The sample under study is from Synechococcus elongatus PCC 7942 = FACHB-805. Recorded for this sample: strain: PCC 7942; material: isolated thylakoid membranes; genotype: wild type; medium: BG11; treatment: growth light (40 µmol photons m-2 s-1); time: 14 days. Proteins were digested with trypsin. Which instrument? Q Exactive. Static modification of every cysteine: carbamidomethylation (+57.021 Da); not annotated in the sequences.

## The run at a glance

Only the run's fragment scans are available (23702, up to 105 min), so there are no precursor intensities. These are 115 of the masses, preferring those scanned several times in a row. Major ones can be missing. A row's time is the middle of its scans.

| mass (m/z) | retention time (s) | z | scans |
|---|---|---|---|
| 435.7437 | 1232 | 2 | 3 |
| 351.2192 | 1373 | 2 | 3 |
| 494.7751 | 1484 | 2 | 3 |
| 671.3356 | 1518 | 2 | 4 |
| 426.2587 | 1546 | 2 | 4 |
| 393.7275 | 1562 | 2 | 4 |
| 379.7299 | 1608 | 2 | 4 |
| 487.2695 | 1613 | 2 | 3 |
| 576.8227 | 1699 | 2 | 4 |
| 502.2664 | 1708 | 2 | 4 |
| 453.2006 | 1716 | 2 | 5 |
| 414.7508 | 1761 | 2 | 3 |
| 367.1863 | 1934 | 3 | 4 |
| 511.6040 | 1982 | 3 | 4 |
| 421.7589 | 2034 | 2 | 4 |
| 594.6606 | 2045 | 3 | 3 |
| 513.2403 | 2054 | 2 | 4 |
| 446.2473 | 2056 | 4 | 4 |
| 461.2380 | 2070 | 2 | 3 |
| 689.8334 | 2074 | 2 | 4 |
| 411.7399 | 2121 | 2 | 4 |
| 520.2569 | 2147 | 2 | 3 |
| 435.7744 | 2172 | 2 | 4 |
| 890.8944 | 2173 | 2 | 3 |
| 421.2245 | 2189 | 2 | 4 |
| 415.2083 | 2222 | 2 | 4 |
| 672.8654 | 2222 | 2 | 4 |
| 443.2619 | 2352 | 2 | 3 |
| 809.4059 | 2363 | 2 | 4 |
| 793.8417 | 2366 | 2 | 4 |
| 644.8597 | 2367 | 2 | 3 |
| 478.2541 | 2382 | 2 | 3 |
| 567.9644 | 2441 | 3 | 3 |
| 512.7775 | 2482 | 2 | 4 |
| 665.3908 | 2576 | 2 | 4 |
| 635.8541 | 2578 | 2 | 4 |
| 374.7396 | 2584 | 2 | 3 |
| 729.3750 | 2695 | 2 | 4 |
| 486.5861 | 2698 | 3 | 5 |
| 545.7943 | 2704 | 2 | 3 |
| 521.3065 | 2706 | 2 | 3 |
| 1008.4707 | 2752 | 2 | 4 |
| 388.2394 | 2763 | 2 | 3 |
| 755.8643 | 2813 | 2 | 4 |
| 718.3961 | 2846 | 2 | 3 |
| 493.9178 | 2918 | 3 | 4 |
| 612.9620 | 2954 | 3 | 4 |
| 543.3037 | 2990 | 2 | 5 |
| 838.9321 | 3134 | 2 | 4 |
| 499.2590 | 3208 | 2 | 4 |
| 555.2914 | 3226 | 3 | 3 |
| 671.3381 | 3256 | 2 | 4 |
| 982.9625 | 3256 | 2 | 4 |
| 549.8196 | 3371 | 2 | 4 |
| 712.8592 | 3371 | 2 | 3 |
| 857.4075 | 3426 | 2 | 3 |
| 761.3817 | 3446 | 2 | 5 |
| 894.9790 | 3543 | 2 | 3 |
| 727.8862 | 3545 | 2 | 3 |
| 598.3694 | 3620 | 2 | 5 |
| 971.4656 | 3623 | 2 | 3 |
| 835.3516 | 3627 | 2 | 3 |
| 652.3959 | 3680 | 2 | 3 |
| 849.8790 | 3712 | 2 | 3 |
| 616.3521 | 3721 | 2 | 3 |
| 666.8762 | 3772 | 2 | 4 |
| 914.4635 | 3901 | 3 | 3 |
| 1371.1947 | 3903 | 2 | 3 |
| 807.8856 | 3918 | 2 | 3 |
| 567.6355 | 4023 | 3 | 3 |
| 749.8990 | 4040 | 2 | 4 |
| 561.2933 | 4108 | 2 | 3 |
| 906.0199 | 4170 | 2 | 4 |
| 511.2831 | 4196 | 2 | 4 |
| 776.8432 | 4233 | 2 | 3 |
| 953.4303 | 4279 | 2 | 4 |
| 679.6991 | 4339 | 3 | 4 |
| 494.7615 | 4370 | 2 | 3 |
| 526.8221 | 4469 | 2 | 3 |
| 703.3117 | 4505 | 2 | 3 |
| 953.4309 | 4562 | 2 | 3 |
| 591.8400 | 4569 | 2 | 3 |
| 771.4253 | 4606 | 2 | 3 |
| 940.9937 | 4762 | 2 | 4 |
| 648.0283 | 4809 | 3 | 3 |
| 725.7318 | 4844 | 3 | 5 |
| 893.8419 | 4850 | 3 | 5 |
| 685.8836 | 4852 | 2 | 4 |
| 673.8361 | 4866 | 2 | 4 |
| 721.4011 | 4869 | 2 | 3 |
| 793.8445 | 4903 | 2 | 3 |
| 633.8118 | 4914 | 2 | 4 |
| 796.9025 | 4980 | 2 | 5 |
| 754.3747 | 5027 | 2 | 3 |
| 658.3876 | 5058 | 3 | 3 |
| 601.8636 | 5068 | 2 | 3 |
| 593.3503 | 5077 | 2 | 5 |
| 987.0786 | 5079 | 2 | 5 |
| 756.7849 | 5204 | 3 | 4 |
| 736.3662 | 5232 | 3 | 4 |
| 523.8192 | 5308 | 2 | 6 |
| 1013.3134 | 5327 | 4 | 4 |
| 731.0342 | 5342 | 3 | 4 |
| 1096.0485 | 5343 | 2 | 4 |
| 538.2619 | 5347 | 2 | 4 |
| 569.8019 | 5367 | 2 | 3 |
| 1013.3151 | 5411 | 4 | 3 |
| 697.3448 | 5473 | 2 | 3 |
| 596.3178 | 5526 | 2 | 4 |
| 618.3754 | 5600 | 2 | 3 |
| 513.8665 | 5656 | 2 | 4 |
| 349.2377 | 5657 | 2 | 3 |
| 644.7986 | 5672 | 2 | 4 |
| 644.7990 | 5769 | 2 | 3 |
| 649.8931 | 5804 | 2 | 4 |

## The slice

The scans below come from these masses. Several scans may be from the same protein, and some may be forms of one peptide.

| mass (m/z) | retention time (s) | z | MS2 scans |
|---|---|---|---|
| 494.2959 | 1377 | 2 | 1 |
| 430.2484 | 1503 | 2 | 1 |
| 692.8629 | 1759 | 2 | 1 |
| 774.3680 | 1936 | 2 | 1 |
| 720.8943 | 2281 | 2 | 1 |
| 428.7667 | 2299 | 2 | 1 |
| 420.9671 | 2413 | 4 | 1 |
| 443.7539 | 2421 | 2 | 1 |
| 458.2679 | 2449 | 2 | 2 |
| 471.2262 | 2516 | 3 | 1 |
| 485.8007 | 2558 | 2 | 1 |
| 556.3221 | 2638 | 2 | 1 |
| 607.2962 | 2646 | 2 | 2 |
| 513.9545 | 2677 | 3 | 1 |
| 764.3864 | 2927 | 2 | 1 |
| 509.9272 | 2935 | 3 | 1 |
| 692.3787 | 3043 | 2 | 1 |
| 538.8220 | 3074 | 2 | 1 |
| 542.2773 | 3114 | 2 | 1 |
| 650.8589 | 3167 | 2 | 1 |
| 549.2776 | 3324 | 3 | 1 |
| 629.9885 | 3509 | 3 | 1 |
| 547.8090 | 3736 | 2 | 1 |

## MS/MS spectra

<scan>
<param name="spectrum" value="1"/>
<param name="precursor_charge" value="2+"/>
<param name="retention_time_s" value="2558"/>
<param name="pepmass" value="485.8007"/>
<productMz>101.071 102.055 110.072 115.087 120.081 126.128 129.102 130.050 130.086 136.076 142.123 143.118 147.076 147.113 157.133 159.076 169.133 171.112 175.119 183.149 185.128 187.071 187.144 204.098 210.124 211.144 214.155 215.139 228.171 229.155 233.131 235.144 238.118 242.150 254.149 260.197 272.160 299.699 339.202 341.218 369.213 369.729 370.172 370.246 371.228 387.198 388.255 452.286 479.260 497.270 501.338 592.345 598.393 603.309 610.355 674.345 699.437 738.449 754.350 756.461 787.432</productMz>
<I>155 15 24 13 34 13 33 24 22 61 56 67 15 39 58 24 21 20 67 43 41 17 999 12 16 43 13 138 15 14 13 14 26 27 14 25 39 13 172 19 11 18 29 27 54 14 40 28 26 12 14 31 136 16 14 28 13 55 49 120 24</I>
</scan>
First choice: TLGTPLQLK (very high, 99%)
Annotation:
mz,ion
187.144,a2
339.202,int. PLQ
101.071,imm Q
215.139,b2
598.393,y5
756.461,y7
143.118,int. LG-28
738.449,y7-18
371.228,y3-17
183.149,int. PL-28
211.144,int. PL
388.255,y3
147.113,y1
272.160,b3
129.102,y1-18
452.286,int. PLQL
370.246,y3-18
242.150,int. LQ
260.197,y2
159.076,int. GT
130.086,y1-17
171.112,int. LG
341.218,y6-18^2
369.729,y7-18^2
254.149,b3-18
501.338,y4
299.699,y5^2
214.155,int. LQ-28
699.437,y6
369.213,int. LGTP

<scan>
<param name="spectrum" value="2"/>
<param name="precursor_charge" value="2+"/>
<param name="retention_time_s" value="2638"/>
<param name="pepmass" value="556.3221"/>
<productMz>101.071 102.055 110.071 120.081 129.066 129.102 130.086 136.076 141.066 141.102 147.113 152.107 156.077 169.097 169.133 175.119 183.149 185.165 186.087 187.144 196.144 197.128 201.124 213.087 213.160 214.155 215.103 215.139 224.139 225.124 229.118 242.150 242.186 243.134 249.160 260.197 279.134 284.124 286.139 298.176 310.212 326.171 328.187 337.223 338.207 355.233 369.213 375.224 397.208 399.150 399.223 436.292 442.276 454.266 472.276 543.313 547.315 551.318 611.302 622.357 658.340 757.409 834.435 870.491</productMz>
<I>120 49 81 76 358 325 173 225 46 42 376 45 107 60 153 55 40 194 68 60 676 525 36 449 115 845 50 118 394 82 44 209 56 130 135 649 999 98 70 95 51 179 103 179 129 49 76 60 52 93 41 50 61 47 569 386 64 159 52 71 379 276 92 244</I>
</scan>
First choice: QIIVDAPDIK (very high, 99%)
Annotation:
mz,ion
214.155,a2
260.197,y2
472.276,y4
213.087,int. PD
224.139,b2-18
543.313,y5
658.340,y6
147.113,y1
129.102,y1-18
757.409,y7
870.491,y8
242.150,b2
185.165,int. IV-28
326.171,int. PDI
337.223,b3-18
130.086,y1-17
551.318,b5-18
338.207,b3-17
101.071,a1
213.160,int. IV
328.187,int. IVD
284.124,int. DAP
399.150,int. DAPD
834.435,b8-18
225.124,b2-17
622.357,b6-18
286.139,int. VDA
547.315,precursor-18^2
375.224,y3
169.097,int. AP
242.186,y2-18
397.208,int. APDI
436.292,b4-18
215.103,int. VD
355.233,b3
454.266,y4-18
229.118,int. DI
141.102,int. AP-28
399.223,int. IVDA
201.124,int. DI-28

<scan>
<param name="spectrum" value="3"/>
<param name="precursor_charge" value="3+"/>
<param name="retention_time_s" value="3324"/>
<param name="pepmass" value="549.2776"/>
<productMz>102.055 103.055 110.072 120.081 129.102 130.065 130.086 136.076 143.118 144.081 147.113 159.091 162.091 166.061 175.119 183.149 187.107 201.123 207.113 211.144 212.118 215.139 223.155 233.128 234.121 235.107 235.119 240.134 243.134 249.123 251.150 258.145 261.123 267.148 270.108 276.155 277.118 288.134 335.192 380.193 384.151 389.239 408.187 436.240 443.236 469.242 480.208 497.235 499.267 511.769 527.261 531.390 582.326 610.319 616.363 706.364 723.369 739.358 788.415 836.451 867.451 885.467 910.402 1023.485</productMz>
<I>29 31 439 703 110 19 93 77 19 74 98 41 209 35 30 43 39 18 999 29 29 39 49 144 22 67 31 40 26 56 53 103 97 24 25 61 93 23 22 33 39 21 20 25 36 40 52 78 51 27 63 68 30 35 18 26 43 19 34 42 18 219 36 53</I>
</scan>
First choice: SFFELHPGDNLIEK (very high, 99%)
Annotation:
mz,ion
207.113,a2
120.081,imm F
110.072,imm H
885.467,y8
129.102,y1-18
258.145,y2-18
147.113,y1
277.118,int. FE
130.086,y1-17
497.235,int. PGDNL
235.107,b2
527.261,int. FELH
276.155,y2
249.123,int. FE-28
251.150,int. LH
223.155,int. LH-28
215.139,int. EL-28
384.151,int. PGDN
443.236,y8^2
610.319,int. PGDNLI
788.415,y7
380.193,int. ELH
235.119,int. HP
102.055,imm E
511.769,y9^2
706.364,y12^2
243.134,int. EL
270.108,int. PGD
389.239,y3
867.451,y8-18
616.363,y5

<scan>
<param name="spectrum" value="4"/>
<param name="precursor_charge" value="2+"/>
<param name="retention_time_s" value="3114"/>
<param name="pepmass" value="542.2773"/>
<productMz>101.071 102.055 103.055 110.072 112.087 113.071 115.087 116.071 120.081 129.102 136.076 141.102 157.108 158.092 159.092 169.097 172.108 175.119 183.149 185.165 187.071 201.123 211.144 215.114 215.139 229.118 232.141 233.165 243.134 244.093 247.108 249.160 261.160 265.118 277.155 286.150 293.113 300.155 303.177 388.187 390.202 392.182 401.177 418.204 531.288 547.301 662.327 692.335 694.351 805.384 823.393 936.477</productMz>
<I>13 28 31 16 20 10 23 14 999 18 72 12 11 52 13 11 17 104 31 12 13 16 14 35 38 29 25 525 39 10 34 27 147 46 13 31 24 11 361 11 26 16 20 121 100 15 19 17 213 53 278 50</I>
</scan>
First choice: FLEYLDAGR (very high, 99%)
Annotation:
mz,ion
120.081,imm F
233.165,a2
303.177,y3
823.393,y7
694.351,y6
261.160,b2
418.204,y4
175.119,y1
531.288,y5
136.076,imm Y
805.384,y7-18
158.092,y1-17
936.477,y8
265.118,int. EY-28
243.134,int. LE
215.139,int. LE-28
215.114,y2-17
286.150,y3-17
229.118,int. LD
102.055,imm E
249.160,int. YL-28
390.202,b3
232.141,y2
293.113,int. EY
401.177,y4-17
112.087,imm R-17
392.182,int. YLD
201.123,int. LD-28
187.071,int. DA
277.155,int. YL
300.155,int. LDA
157.108,y1-18
244.093,int. DAG

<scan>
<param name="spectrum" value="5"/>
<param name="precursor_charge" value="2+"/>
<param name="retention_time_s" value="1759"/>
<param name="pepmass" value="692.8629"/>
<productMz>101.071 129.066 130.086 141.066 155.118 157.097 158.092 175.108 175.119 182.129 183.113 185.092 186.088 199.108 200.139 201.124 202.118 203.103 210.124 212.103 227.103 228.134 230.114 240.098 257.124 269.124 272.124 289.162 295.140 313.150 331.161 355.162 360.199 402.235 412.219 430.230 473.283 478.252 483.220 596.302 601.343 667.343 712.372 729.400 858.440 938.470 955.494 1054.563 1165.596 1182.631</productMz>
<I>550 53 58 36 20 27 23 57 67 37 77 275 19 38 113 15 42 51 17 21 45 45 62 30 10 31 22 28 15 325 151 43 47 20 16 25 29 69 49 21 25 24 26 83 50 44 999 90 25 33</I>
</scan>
First choice: no reliable match

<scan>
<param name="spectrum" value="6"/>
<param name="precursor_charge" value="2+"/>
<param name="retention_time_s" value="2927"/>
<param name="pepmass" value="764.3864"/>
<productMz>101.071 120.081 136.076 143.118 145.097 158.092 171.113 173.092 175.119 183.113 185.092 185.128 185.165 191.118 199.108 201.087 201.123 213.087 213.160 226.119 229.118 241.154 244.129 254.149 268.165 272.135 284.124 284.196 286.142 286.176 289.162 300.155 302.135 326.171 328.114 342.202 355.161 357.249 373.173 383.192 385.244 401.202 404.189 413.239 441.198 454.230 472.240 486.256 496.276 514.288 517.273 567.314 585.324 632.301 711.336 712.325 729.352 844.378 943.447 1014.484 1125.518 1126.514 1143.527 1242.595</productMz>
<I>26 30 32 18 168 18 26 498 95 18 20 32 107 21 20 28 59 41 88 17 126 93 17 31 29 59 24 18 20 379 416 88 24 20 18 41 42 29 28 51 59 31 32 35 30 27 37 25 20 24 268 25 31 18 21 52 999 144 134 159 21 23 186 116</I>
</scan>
First choice: TAIVEAVDPDLDNR (very high, 99%)
Annotation:
mz,ion
729.352,y6
173.092,b2
289.162,y2
286.176,b3
517.273,y4
1143.527,y10
145.097,a2
1014.484,y9
844.378,y7
943.447,y8
229.118,int. VE
1242.595,y11
185.165,int. IV-28
175.119,y1
300.155,int. VEA
213.160,int. IV
272.135,y2-17
385.244,b4
201.123,int. VE-28
712.325,y6-17
383.192,int. AVDP
342.202,int. IVE
213.087,int. DP
413.239,int. AIVE
185.128,int. AI
404.189,y3
585.324,b6
441.198,int. DPDL
357.249,a4
268.165,b3-18
201.087,int. EA
171.113,int. AV
567.314,b6-18
514.288,b5
1126.514,y10-18 iso1
711.336,y6-18
1125.518,y10-18
286.142,int. AVD
185.092,int. DP-28
496.276,b5-18
326.171,int. PDL
143.118,int. AV-28
158.092,y1-17
328.114,int. DPD
284.196,int. AIV
632.301,y5

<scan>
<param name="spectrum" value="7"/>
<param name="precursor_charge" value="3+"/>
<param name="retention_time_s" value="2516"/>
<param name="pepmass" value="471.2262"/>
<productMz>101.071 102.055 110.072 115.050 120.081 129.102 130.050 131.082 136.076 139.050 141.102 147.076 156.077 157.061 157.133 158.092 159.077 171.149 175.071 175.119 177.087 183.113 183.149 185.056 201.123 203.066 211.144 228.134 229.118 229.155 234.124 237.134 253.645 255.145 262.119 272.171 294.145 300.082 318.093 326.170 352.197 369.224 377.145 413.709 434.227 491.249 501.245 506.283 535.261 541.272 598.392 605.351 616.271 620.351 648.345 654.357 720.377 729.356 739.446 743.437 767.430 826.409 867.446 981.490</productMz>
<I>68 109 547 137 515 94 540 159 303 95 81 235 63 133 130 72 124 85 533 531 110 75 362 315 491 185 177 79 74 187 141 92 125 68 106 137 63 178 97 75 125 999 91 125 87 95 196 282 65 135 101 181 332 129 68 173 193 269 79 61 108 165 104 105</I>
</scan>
First choice: DSDINFDVHPPR (very high, 99%)
Annotation:
mz,ion
369.224,y3
110.072,imm H
175.071,a2
175.119,y1
120.081,imm F
201.123,int. DI-28
185.056,b2-18
506.283,y4
720.377,y6
203.066,b2
605.351,y5
300.082,b3-18
234.124,int. NF-28
272.171,y2
253.645,y4^2
352.197,y3-17
262.119,int. NF
981.490,y8
867.446,y7
318.093,b3
491.249,y8^2
237.134,int. VH
377.145,int. NFD
434.227,y7^2
228.134,int. IN
229.118,int. DI
158.092,y1-17
255.145,y2-17

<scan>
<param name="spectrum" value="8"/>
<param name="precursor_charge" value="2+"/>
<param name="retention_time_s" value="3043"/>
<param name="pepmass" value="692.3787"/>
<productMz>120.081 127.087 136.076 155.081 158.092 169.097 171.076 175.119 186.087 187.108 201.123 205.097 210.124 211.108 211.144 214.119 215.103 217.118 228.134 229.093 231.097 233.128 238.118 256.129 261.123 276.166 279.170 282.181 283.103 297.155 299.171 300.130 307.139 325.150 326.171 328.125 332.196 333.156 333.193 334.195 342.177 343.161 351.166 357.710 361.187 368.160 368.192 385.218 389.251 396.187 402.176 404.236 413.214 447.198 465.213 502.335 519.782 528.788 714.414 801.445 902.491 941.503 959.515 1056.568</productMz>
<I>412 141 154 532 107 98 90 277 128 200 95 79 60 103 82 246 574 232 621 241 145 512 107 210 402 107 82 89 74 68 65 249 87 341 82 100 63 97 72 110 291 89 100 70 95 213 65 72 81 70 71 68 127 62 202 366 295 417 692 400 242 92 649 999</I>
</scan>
First choice: VDLPGTSPDLITR (very high, 99%)
Annotation:
mz,ion
1056.568,y10
714.414,y6
959.515,y9
215.103,b2
155.081,int. PG
528.788,y10^2
801.445,y7
502.335,y4
519.782,y10-18^2
175.119,y1
902.491,y8
256.129,int. PGT
187.108,a2
127.087,int. PG-28
238.118,int. PGT-18
158.092,y1-17
276.166,y2
941.503,y9-18
343.161,int. PGTS
326.171,int. DLP
211.144,int. LP
389.251,y3
357.710,y6^2

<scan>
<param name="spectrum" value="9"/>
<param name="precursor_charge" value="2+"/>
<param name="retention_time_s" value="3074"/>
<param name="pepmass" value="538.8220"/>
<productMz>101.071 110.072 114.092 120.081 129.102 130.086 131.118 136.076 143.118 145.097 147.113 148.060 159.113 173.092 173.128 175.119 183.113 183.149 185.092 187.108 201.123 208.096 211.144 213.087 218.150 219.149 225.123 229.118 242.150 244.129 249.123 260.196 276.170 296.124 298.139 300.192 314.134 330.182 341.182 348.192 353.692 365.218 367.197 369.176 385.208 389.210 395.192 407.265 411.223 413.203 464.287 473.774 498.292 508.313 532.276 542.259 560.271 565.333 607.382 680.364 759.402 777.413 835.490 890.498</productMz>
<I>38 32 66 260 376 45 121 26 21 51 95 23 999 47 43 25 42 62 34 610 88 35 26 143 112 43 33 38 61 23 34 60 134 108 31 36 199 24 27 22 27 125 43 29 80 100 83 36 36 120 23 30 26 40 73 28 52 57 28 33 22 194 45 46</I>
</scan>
First choice: LQEVVTFLK (high, 90%)
Annotation:
mz,ion
129.102,y1-18
120.081,imm F
147.113,y1
242.150,b2
260.196,y2
835.490,y7
130.086,y1-17
508.313,y4
101.071,imm Q
407.265,y3
225.123,b2-17
607.382,y5

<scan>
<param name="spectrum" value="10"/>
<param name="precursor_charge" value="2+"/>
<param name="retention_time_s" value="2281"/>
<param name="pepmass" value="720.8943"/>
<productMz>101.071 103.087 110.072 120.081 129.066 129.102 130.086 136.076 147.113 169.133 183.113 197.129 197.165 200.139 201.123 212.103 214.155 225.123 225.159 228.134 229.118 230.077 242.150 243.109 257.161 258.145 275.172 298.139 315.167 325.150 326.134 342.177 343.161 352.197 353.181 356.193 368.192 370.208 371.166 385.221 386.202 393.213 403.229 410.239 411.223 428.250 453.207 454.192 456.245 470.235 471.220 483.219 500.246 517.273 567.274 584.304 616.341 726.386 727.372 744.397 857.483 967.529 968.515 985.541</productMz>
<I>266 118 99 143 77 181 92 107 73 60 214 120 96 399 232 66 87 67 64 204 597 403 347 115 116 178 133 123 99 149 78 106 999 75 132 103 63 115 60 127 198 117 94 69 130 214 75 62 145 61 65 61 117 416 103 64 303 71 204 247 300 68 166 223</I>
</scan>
First choice: IDNIQIQVNQQK (very high, 99%)
Annotation:
mz,ion
343.161,b3
229.118,b2
517.273,y4
230.077,int. DN
200.139,int. NI-28
242.150,int. IQ
616.341,y5
857.483,y7
101.071,imm Q
744.397,y6
201.123,a2
985.541,y8
428.250,a4
727.372,y6-17
228.134,int. NI
386.202,y3-17
129.102,y1-18
258.145,y2-17
968.515,y8-17
325.150,b3-18
456.245,b4
275.172,y2
385.221,y3-18
500.246,y4-17
257.161,y2-18
370.208,int. QIQ
243.109,int. NQ
342.177,int. QVN
567.274,b5-17
356.193,int. NIQ
315.167,a3
403.229,y3
130.086,y1-17
214.155,int. IQ-28
326.134,b3-17
147.113,y1
471.220,int. DNIQ
584.304,b5
470.235,int. QVNQ
371.166,int. NQQ

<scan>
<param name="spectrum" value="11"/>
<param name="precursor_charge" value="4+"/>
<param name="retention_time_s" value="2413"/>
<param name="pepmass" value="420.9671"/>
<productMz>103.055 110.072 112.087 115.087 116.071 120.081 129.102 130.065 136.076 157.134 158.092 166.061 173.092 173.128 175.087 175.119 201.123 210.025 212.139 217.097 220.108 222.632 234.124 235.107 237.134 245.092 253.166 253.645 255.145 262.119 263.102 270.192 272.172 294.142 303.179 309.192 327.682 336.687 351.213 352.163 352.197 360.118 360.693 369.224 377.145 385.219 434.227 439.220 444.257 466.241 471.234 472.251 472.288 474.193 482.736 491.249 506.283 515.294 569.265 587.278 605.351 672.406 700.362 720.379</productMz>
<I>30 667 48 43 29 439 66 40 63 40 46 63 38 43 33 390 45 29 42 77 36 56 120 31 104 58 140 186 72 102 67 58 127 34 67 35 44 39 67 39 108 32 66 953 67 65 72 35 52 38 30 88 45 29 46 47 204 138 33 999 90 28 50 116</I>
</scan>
Relative to scan 7, the neutral mass is about 269.18 Da heavier. Recurring here: scan 7's y2, y3, y4, y4^2, y5, y6, y7^2 and y8^2. Moved by the same mass: scan 7's b2 to 472.251 (b4 here), b3 to 587.278 (b5 here).
First choice: LRDSDINFDVHPPR (very high, 99%)
Annotation:
mz,ion
587.278,b5
369.224,y3
110.072,imm H
120.081,imm F
175.119,y1
506.283,y4
253.645,y4^2
253.166,b2-17
272.172,y2
234.124,int. NF-28
720.379,y6
352.197,y3-17
237.134,int. VH
262.119,int. NF
605.351,y5
472.251,b4
255.145,y2-17
434.227,y7^2
263.102,int. FD
303.179,y5^2
377.145,int. NFD
351.213,y3-18
360.693,y6^2
385.219,b3
270.192,b2
444.257,a4
700.362,b6
112.087,imm R-17
491.249,y8^2
158.092,y1-17
482.736,y8-17^2
352.163,int. DVH
294.142,b5^2
569.265,b5-18
235.107,int. FD-28
474.193,int. RDSD

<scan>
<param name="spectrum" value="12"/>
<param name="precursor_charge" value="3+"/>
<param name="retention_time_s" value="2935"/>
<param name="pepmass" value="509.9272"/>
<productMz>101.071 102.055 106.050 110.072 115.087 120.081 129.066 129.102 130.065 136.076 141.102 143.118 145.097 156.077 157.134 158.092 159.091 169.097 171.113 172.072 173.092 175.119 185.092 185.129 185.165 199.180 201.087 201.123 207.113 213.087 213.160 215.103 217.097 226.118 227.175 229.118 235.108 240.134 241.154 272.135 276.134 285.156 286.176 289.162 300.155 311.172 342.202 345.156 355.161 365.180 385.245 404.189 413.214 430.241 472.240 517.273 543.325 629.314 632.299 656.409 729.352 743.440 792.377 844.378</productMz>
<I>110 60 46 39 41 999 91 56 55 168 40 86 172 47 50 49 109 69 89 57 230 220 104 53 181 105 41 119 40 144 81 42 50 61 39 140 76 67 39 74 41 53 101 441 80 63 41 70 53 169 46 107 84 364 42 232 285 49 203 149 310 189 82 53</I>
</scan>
Same neutral mass as scan 6, in a different charge state and at about the same time. The peaks in common include that scan's b4, y1, y2, y3, y4, y5, y6 and y7.
First choice: TAIVEAVDPDLDNR (very high, 99%)
Annotation:
mz,ion
289.162,y2
729.352,y6
517.273,y4
173.092,b2
175.119,y1
632.299,y5
145.097,a2
365.180,y6^2
404.189,y3
286.176,b3
300.155,int. VEA
272.135,y2-17
102.055,imm E
844.378,y7
158.092,y1-17
385.245,b4
342.202,int. IVE

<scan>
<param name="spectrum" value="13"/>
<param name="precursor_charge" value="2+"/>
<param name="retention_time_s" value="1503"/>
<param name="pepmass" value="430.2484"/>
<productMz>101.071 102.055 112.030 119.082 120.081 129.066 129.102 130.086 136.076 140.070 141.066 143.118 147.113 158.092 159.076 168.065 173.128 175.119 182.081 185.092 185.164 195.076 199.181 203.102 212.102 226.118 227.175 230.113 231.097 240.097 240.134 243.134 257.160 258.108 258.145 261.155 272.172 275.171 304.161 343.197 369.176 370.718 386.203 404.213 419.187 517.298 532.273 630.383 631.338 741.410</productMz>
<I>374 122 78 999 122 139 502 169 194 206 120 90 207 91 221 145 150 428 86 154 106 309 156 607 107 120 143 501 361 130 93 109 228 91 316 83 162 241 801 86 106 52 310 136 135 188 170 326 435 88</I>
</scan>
First choice: TQLLEQK (very high, 99%)
Annotation:
mz,ion
129.102,y1-18
230.113,b2
101.071,imm Q
630.383,y5
258.145,y2-17
386.203,y3-18
275.171,y2
257.160,y2-18
147.113,y1
517.298,y4
130.086,y1-17
404.213,y3
102.055,imm E
212.102,b2-18
741.410,y6-17
343.197,b3
370.718,y6-18^2

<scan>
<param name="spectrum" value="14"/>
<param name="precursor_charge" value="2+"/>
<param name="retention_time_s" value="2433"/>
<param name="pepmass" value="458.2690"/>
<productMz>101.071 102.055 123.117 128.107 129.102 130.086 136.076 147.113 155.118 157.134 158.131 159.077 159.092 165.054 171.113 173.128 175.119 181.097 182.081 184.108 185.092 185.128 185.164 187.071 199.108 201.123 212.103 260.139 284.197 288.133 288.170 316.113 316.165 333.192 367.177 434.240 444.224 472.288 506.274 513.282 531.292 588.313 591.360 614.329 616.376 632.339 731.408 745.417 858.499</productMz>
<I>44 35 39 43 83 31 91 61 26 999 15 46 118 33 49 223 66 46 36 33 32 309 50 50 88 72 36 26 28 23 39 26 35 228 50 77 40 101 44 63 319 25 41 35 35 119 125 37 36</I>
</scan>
First choice: AIVTPTWK (very high, 99%)
Annotation:
mz,ion
157.134,a2
531.292,y4
185.128,b2
333.192,y2
173.128,int. VT-28
731.408,y6
632.339,y5
159.092,imm W
199.108,int. TP
129.102,y1-18
434.240,y3
201.123,int. VT
513.282,y4-18
147.113,y1
171.113,int. TP-28
181.097,int. TP-18
316.165,y2-17
614.329,y5-18
130.086,y1-17
284.197,b3
260.139,int. TW-28
288.133,int. TW

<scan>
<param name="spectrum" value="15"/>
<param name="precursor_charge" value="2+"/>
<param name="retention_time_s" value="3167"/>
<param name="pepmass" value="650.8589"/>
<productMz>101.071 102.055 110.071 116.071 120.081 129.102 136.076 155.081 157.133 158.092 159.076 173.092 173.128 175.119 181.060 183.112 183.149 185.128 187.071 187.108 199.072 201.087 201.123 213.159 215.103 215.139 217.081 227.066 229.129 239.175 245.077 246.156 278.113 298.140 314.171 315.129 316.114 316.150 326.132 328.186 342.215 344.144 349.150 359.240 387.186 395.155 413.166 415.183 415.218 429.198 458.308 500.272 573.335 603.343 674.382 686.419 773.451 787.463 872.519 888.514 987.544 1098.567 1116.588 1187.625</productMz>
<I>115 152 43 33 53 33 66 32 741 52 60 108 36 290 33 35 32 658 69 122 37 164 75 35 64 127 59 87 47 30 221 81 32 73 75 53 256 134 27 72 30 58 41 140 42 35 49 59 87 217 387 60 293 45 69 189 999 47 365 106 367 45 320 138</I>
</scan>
First choice: LAEDVSLDVIAR (very high, 99%)
Annotation:
mz,ion
773.451,y7
157.133,a2
185.128,b2
458.308,y4
987.544,y9
872.519,y8
1116.588,y10
573.335,y5
175.119,y1
316.114,int. AED
245.077,int. ED
429.198,b4
686.419,y6
201.087,int. AE
102.055,imm E
359.240,y3
1187.625,y11
316.150,int. SLD
187.108,int. VS
173.092,int. AE-28
227.066,int. ED-18
415.218,int. DVSL
246.156,y2
314.171,b3
201.123,int. SL
298.140,int. SLD-18
328.186,int. LDV
215.103,int. DV
217.081,int. ED-28
415.183,int. AEDV
344.144,int. EDV
158.092,y1-17
229.129,y2-17
173.128,int. SL-28
213.159,int. VI
183.112,int. SL-18
342.215,y3-17
326.132,int. EDV-18

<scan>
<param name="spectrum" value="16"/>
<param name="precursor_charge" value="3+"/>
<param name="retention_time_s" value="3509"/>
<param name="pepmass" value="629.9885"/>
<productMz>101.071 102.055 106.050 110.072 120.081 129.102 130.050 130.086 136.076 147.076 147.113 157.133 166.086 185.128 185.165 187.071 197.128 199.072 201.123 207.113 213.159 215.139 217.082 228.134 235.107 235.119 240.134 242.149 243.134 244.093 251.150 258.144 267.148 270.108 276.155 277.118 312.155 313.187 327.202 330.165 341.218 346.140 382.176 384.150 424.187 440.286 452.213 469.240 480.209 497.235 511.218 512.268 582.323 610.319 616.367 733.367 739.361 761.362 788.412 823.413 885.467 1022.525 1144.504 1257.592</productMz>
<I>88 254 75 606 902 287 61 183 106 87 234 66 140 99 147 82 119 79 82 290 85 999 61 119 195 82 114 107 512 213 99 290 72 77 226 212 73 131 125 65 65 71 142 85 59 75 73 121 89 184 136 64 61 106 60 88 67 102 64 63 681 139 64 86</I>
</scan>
Relative to scan 3, the neutral mass is about 242.13 Da heavier. Shared peaks include that scan's y1, y2, y5, y7 and y8.
First choice: IESFFELHPGDNLIEK (very high, 99%)
Annotation:
mz,ion
215.139,a2
120.081,imm F
885.467,y8
110.072,imm H
243.134,b2
258.144,y2-18
207.113,int. SF-28
129.102,y1-18
102.055,imm E
147.113,y1
276.155,y2
277.118,int. FE
235.107,int. SF
497.235,int. PGDNL
130.086,y1-17
382.176,int. SFF
1022.525,y9
511.218,int. ESFF
228.134,int. NL
610.319,int. PGDNLI
251.150,int. LH
384.150,int. PGDN
235.119,int. HP
199.072,int. ES-18
270.108,int. PGD
312.155,b3-18
330.165,b3
341.218,int. NLI
788.412,y7
823.413,y14^2
217.082,int. ES
616.367,y5
424.187,int. FFE

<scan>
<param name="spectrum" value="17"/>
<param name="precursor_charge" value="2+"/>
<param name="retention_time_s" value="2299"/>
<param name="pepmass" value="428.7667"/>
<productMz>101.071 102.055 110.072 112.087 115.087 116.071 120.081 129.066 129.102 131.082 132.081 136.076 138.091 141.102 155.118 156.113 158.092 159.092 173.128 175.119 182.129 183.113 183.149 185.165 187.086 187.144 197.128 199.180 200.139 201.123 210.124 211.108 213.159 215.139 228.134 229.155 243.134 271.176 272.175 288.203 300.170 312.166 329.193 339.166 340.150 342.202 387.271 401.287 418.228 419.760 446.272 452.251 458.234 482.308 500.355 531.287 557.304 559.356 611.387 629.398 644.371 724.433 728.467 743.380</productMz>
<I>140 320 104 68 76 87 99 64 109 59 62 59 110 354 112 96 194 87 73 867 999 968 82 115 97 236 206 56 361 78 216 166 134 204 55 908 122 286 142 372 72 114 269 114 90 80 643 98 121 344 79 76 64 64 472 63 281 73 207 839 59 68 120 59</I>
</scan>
First choice: QVEIVLR (very high, 99%)
Annotation:
mz,ion
175.119,y1
629.398,y5
387.271,y3
500.355,y4
288.203,y2
200.139,a2
419.760,precursor-18^2
102.055,imm E
271.176,y2-17
210.124,b2-18
611.387,y5-18
215.139,int. EI-28
158.092,y1-17
211.108,b2-17
101.071,a1
213.159,int. IV
243.134,int. EI
728.467,y6
185.165,int. IV-28
339.166,b3-18
340.150,b3-17
342.202,int. VEI
452.251,b4-18
112.087,imm R-17
228.134,b2

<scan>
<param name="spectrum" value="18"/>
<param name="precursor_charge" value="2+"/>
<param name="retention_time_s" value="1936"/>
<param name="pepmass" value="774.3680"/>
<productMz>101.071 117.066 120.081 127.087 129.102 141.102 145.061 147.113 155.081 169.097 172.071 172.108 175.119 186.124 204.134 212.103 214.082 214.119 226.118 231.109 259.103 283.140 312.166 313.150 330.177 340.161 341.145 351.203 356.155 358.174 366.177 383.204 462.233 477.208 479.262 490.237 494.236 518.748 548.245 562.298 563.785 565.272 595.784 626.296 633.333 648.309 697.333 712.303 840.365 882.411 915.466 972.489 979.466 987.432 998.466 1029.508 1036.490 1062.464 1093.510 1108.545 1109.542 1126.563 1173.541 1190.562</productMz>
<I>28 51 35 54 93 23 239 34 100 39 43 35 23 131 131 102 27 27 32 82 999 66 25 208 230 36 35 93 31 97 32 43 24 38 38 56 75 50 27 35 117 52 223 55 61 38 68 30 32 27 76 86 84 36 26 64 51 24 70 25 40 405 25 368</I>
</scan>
First choice: SGNVPGGPGQAM(ox)QFGK (very high, 99%)
Annotation:
mz,ion
259.103,b3
1126.563,y12-64
1190.562,y12
145.061,b2
330.177,a4
595.784,y12^2
204.134,y2
186.124,y2-18
563.785,y12-64^2
212.103,int. PGG
155.081,int. PG
358.174,b4
351.203,y3
129.102,y1-18
972.489,y10-64
979.466,y9
231.109,a3
915.466,y9-64
494.236,b6-18
1093.510,y11
697.333,y6
283.140,int. PGQ
1029.508,y11-64
633.333,y6-64
490.237,y9^2
626.296,y5
127.087,int. PG-28
117.066,a2
1036.490,y10
518.748,y10^2
172.071,int. GN
648.309,b8-18
479.262,y4
340.161,b4-18
120.081,imm F
341.145,b4-17
562.298,y5-64
147.113,y1
366.177,int. PGGPG
101.071,imm Q
882.411,y8
214.119,int. NV
1173.541,y12-17
462.233,y4-17

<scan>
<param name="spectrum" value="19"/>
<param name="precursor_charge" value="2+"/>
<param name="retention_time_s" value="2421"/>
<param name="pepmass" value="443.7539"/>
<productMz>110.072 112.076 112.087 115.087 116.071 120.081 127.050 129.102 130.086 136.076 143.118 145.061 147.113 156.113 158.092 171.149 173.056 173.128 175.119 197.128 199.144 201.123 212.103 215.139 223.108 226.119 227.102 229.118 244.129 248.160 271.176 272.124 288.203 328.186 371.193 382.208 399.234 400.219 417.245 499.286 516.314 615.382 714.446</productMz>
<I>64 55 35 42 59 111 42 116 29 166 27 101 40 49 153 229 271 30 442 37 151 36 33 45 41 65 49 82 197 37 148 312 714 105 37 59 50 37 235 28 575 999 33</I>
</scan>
First choice: DGVVVEIR (very high, 99%)
Annotation:
mz,ion
615.382,y5
288.203,y2
516.314,y4
175.119,y1
272.124,b3
173.056,b2
417.245,y3
171.149,int. VV-28
244.129,a3
158.092,y1-17
199.144,int. VV
271.176,y2-17
328.186,int. VVE
145.061,a2
229.118,int. VE
399.234,y3-18
400.219,y3-17
371.193,b4
201.123,int. VE-28
112.087,imm R-17
714.446,y6
499.286,y4-17

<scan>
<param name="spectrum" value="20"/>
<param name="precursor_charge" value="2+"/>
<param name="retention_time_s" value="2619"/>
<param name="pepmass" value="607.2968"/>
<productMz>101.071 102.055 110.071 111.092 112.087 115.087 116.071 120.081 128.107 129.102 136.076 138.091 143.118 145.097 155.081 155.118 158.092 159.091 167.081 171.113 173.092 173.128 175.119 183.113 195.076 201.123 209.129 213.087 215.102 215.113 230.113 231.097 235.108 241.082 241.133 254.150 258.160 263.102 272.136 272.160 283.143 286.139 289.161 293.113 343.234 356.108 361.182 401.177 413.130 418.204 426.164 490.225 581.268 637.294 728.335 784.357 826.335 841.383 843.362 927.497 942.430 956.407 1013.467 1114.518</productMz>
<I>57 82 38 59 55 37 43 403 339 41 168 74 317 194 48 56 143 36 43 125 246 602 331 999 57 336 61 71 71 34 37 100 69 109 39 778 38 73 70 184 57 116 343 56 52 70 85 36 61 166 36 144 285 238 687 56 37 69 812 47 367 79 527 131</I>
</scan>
First choice: VTAVDFYEGGR (very high, 99%)
Annotation:
mz,ion
183.113,b2-18
843.362,y7
254.150,b3-18
728.335,y6
173.128,a2
1013.467,y9
120.081,imm F
942.430,y8
289.161,y3
201.123,b2
175.119,y1
143.118,int. AV-28
581.268,y5
173.092,int. TA
145.097,int. TA-28
272.160,b3
136.076,imm Y
418.204,y4
158.092,y1-17
1114.518,y10
171.113,int. AV
286.139,int. AVD
102.055,imm E
263.102,int. DF
215.102,int. VD
272.136,y3-17
235.108,int. DF-28
293.113,int. YE
112.087,imm R-17
155.081,int. TA-18
826.335,y7-17
426.164,int. DFY
401.177,y4-17
215.113,y2-17

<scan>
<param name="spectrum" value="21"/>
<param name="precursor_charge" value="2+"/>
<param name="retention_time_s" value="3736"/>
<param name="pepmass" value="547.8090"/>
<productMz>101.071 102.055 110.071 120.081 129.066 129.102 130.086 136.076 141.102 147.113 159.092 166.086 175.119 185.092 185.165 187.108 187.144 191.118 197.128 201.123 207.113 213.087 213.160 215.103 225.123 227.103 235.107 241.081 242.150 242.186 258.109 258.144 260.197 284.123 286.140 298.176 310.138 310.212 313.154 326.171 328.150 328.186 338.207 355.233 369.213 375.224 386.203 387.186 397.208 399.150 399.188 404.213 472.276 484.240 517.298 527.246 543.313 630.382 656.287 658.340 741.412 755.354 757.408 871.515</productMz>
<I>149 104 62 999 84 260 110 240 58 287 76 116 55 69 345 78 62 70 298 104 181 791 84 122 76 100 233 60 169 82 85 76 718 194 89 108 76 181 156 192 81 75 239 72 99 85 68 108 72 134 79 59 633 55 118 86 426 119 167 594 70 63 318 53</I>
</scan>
Relative to scan 2, the neutral mass is about 17.03 Da lighter. Shared peaks include scan 2's y1, y2, y3, y4, y5, y6 and y7. Shifted by that mass: scan 2's b2 to 225.123, b3 to 338.207.
First choice: (pyro)-QIIVDAPDIK (very high, 99%)
Annotation:
mz,ion
260.197,y2
472.276,y4
658.340,y6
543.313,y5
757.408,y7
197.128,a2
147.113,y1
129.102,y1-18
338.207,b3
284.123,int. DAP
326.171,int. PDI
310.212,a3
207.113,b2-18
101.071,imm Q
399.150,int. DAPD
130.086,y1-17
286.140,int. VDA
375.224,y3
242.186,y2-18
225.123,b2
328.186,int. IVD
397.208,int. APDI

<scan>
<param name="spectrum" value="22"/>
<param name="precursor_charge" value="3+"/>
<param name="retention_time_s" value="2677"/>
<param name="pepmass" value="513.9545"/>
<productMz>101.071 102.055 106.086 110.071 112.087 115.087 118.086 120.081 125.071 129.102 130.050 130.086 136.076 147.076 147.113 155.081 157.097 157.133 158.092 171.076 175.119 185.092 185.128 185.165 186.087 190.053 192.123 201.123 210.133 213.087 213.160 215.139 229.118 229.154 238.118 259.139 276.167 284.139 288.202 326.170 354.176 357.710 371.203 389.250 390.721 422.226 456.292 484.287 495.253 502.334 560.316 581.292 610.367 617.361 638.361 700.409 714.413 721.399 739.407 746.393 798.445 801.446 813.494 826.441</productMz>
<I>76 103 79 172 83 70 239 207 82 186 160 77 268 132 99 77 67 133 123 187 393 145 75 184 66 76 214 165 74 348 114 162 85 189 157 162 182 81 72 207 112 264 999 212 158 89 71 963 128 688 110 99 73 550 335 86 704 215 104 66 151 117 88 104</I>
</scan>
Relative to scan 8, this peptide measures about 156.10 Da heavier. Recurring here: scan 8's y1, y2, y3, y4, y6, y6^2 and y7. Shifted by that mass: scan 8's b2 to 371.203 (b3 here).
First choice: RVDLPGTSPDLITR (very high, 99%)
Annotation:
mz,ion
371.203,b3
484.287,b4
714.413,y6
502.334,y4
617.361,y5
175.119,y1
213.087,int. PD
638.361,b6
357.710,y6^2
721.399,b7-18
389.250,y3
326.170,int. DLP
120.081,b2-17^2
276.167,y2
201.123,int. DL-28
259.139,y2-17
215.139,int. IT
798.445,a8
185.092,int. SP
158.092,y1-17
801.446,y7
354.176,b3-17
739.407,b7
826.441,b8
229.118,int. DL
112.087,imm R-17
155.081,int. PG
610.367,a6
456.292,a4
157.097,int. SP-28

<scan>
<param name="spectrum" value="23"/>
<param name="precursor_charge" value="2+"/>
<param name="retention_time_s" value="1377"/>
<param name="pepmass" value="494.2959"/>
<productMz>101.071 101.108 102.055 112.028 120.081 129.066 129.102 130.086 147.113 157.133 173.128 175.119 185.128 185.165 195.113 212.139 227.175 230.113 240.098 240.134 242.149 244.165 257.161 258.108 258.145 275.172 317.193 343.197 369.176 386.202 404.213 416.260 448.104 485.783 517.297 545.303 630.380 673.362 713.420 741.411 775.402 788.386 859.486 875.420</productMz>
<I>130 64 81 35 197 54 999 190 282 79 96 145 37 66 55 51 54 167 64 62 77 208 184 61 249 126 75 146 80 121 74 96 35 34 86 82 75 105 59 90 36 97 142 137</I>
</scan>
Against scan 13, the neutral mass is about 128.10 Da heavier. Shared peaks include that scan's y1, y2, y3, y4 and y5.
First choice: KTQLLEQK (very high, 99%)
Annotation:
mz,ion
129.102,y1-18
147.113,y1
258.145,y2-17
130.086,y1-17
257.161,y2-18
343.197,int. TQL
859.486,y7
101.071,imm Q
275.172,y2
386.202,y3-18
741.411,y6-17
517.297,y4
102.055,imm E
630.380,y5
404.213,y3
101.108,a1
713.420,b6
212.139,b2-18
485.783,precursor-17^2

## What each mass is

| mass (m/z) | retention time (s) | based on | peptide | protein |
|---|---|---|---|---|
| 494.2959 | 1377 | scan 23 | KTQLLEQK | YlqD protein (Q31PS0) |
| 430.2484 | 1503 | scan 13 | TQLLEQK | YlqD protein (Q31PS0) |
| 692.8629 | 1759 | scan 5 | not assigned | - |
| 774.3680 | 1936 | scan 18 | SGNVPGGPGQAM(ox)QFGK | ftsH |
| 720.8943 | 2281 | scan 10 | IDNIQIQVNQQK | YlqD protein (Q31PS0) |
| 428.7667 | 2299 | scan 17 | QVEIVLR | YlqD protein (Q31PS0) |
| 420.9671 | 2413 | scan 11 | LRDSDINFDVHPPR | ftsH |
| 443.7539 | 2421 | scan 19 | DGVVVEIR | YlqD protein (Q31PS0) |
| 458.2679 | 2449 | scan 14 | AIVTPTWK | YlqD protein (Q31PS0) |
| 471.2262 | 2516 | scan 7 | DSDINFDVHPPR | ftsH |
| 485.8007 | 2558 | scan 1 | TLGTPLQLK | YlqD protein (Q31PS0) |
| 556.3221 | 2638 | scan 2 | QIIVDAPDIK | ftsH |
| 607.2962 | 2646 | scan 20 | VTAVDFYEGGR | ftsH |
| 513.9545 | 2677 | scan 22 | RVDLPGTSPDLITR | ftsH |
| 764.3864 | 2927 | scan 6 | TAIVEAVDPDLDNR | ftsH |
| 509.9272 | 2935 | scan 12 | TAIVEAVDPDLDNR | ftsH |
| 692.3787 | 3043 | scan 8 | VDLPGTSPDLITR | ftsH |
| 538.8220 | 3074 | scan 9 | LQEVVTFLK | ftsH |
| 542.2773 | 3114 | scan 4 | FLEYLDAGR | ftsH |
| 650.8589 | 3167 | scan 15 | LAEDVSLDVIAR | ftsH |
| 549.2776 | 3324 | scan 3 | SFFELHPGDNLIEK | YlqD protein (Q31PS0) |
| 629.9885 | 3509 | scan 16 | IESFFELHPGDNLIEK | YlqD protein (Q31PS0) |
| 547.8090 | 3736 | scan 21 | (pyro)-QIIVDAPDIK | ftsH |

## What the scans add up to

- Scans 1, 3, 10, 13, 14, 16, 17, 19 and 23: 9 peptides of YlqD protein (Synpcc7942_0919, Q31PS0). These scans cover residues 2-10, 17-24, 72-90, 114-129 and 131-145 of its 148 residues.
- Scans 2, 4, 6, 7, 8, 9, 11, 12, 15, 18, 20, 21 and 22: 11 peptides of ATP-dependent zinc metalloprotease FtsH (ftsH, Q31PP7). These scans cover residues 49-82, 87-114, 143-158, 186-194, 338-347 and 362-373 of its 630 residues.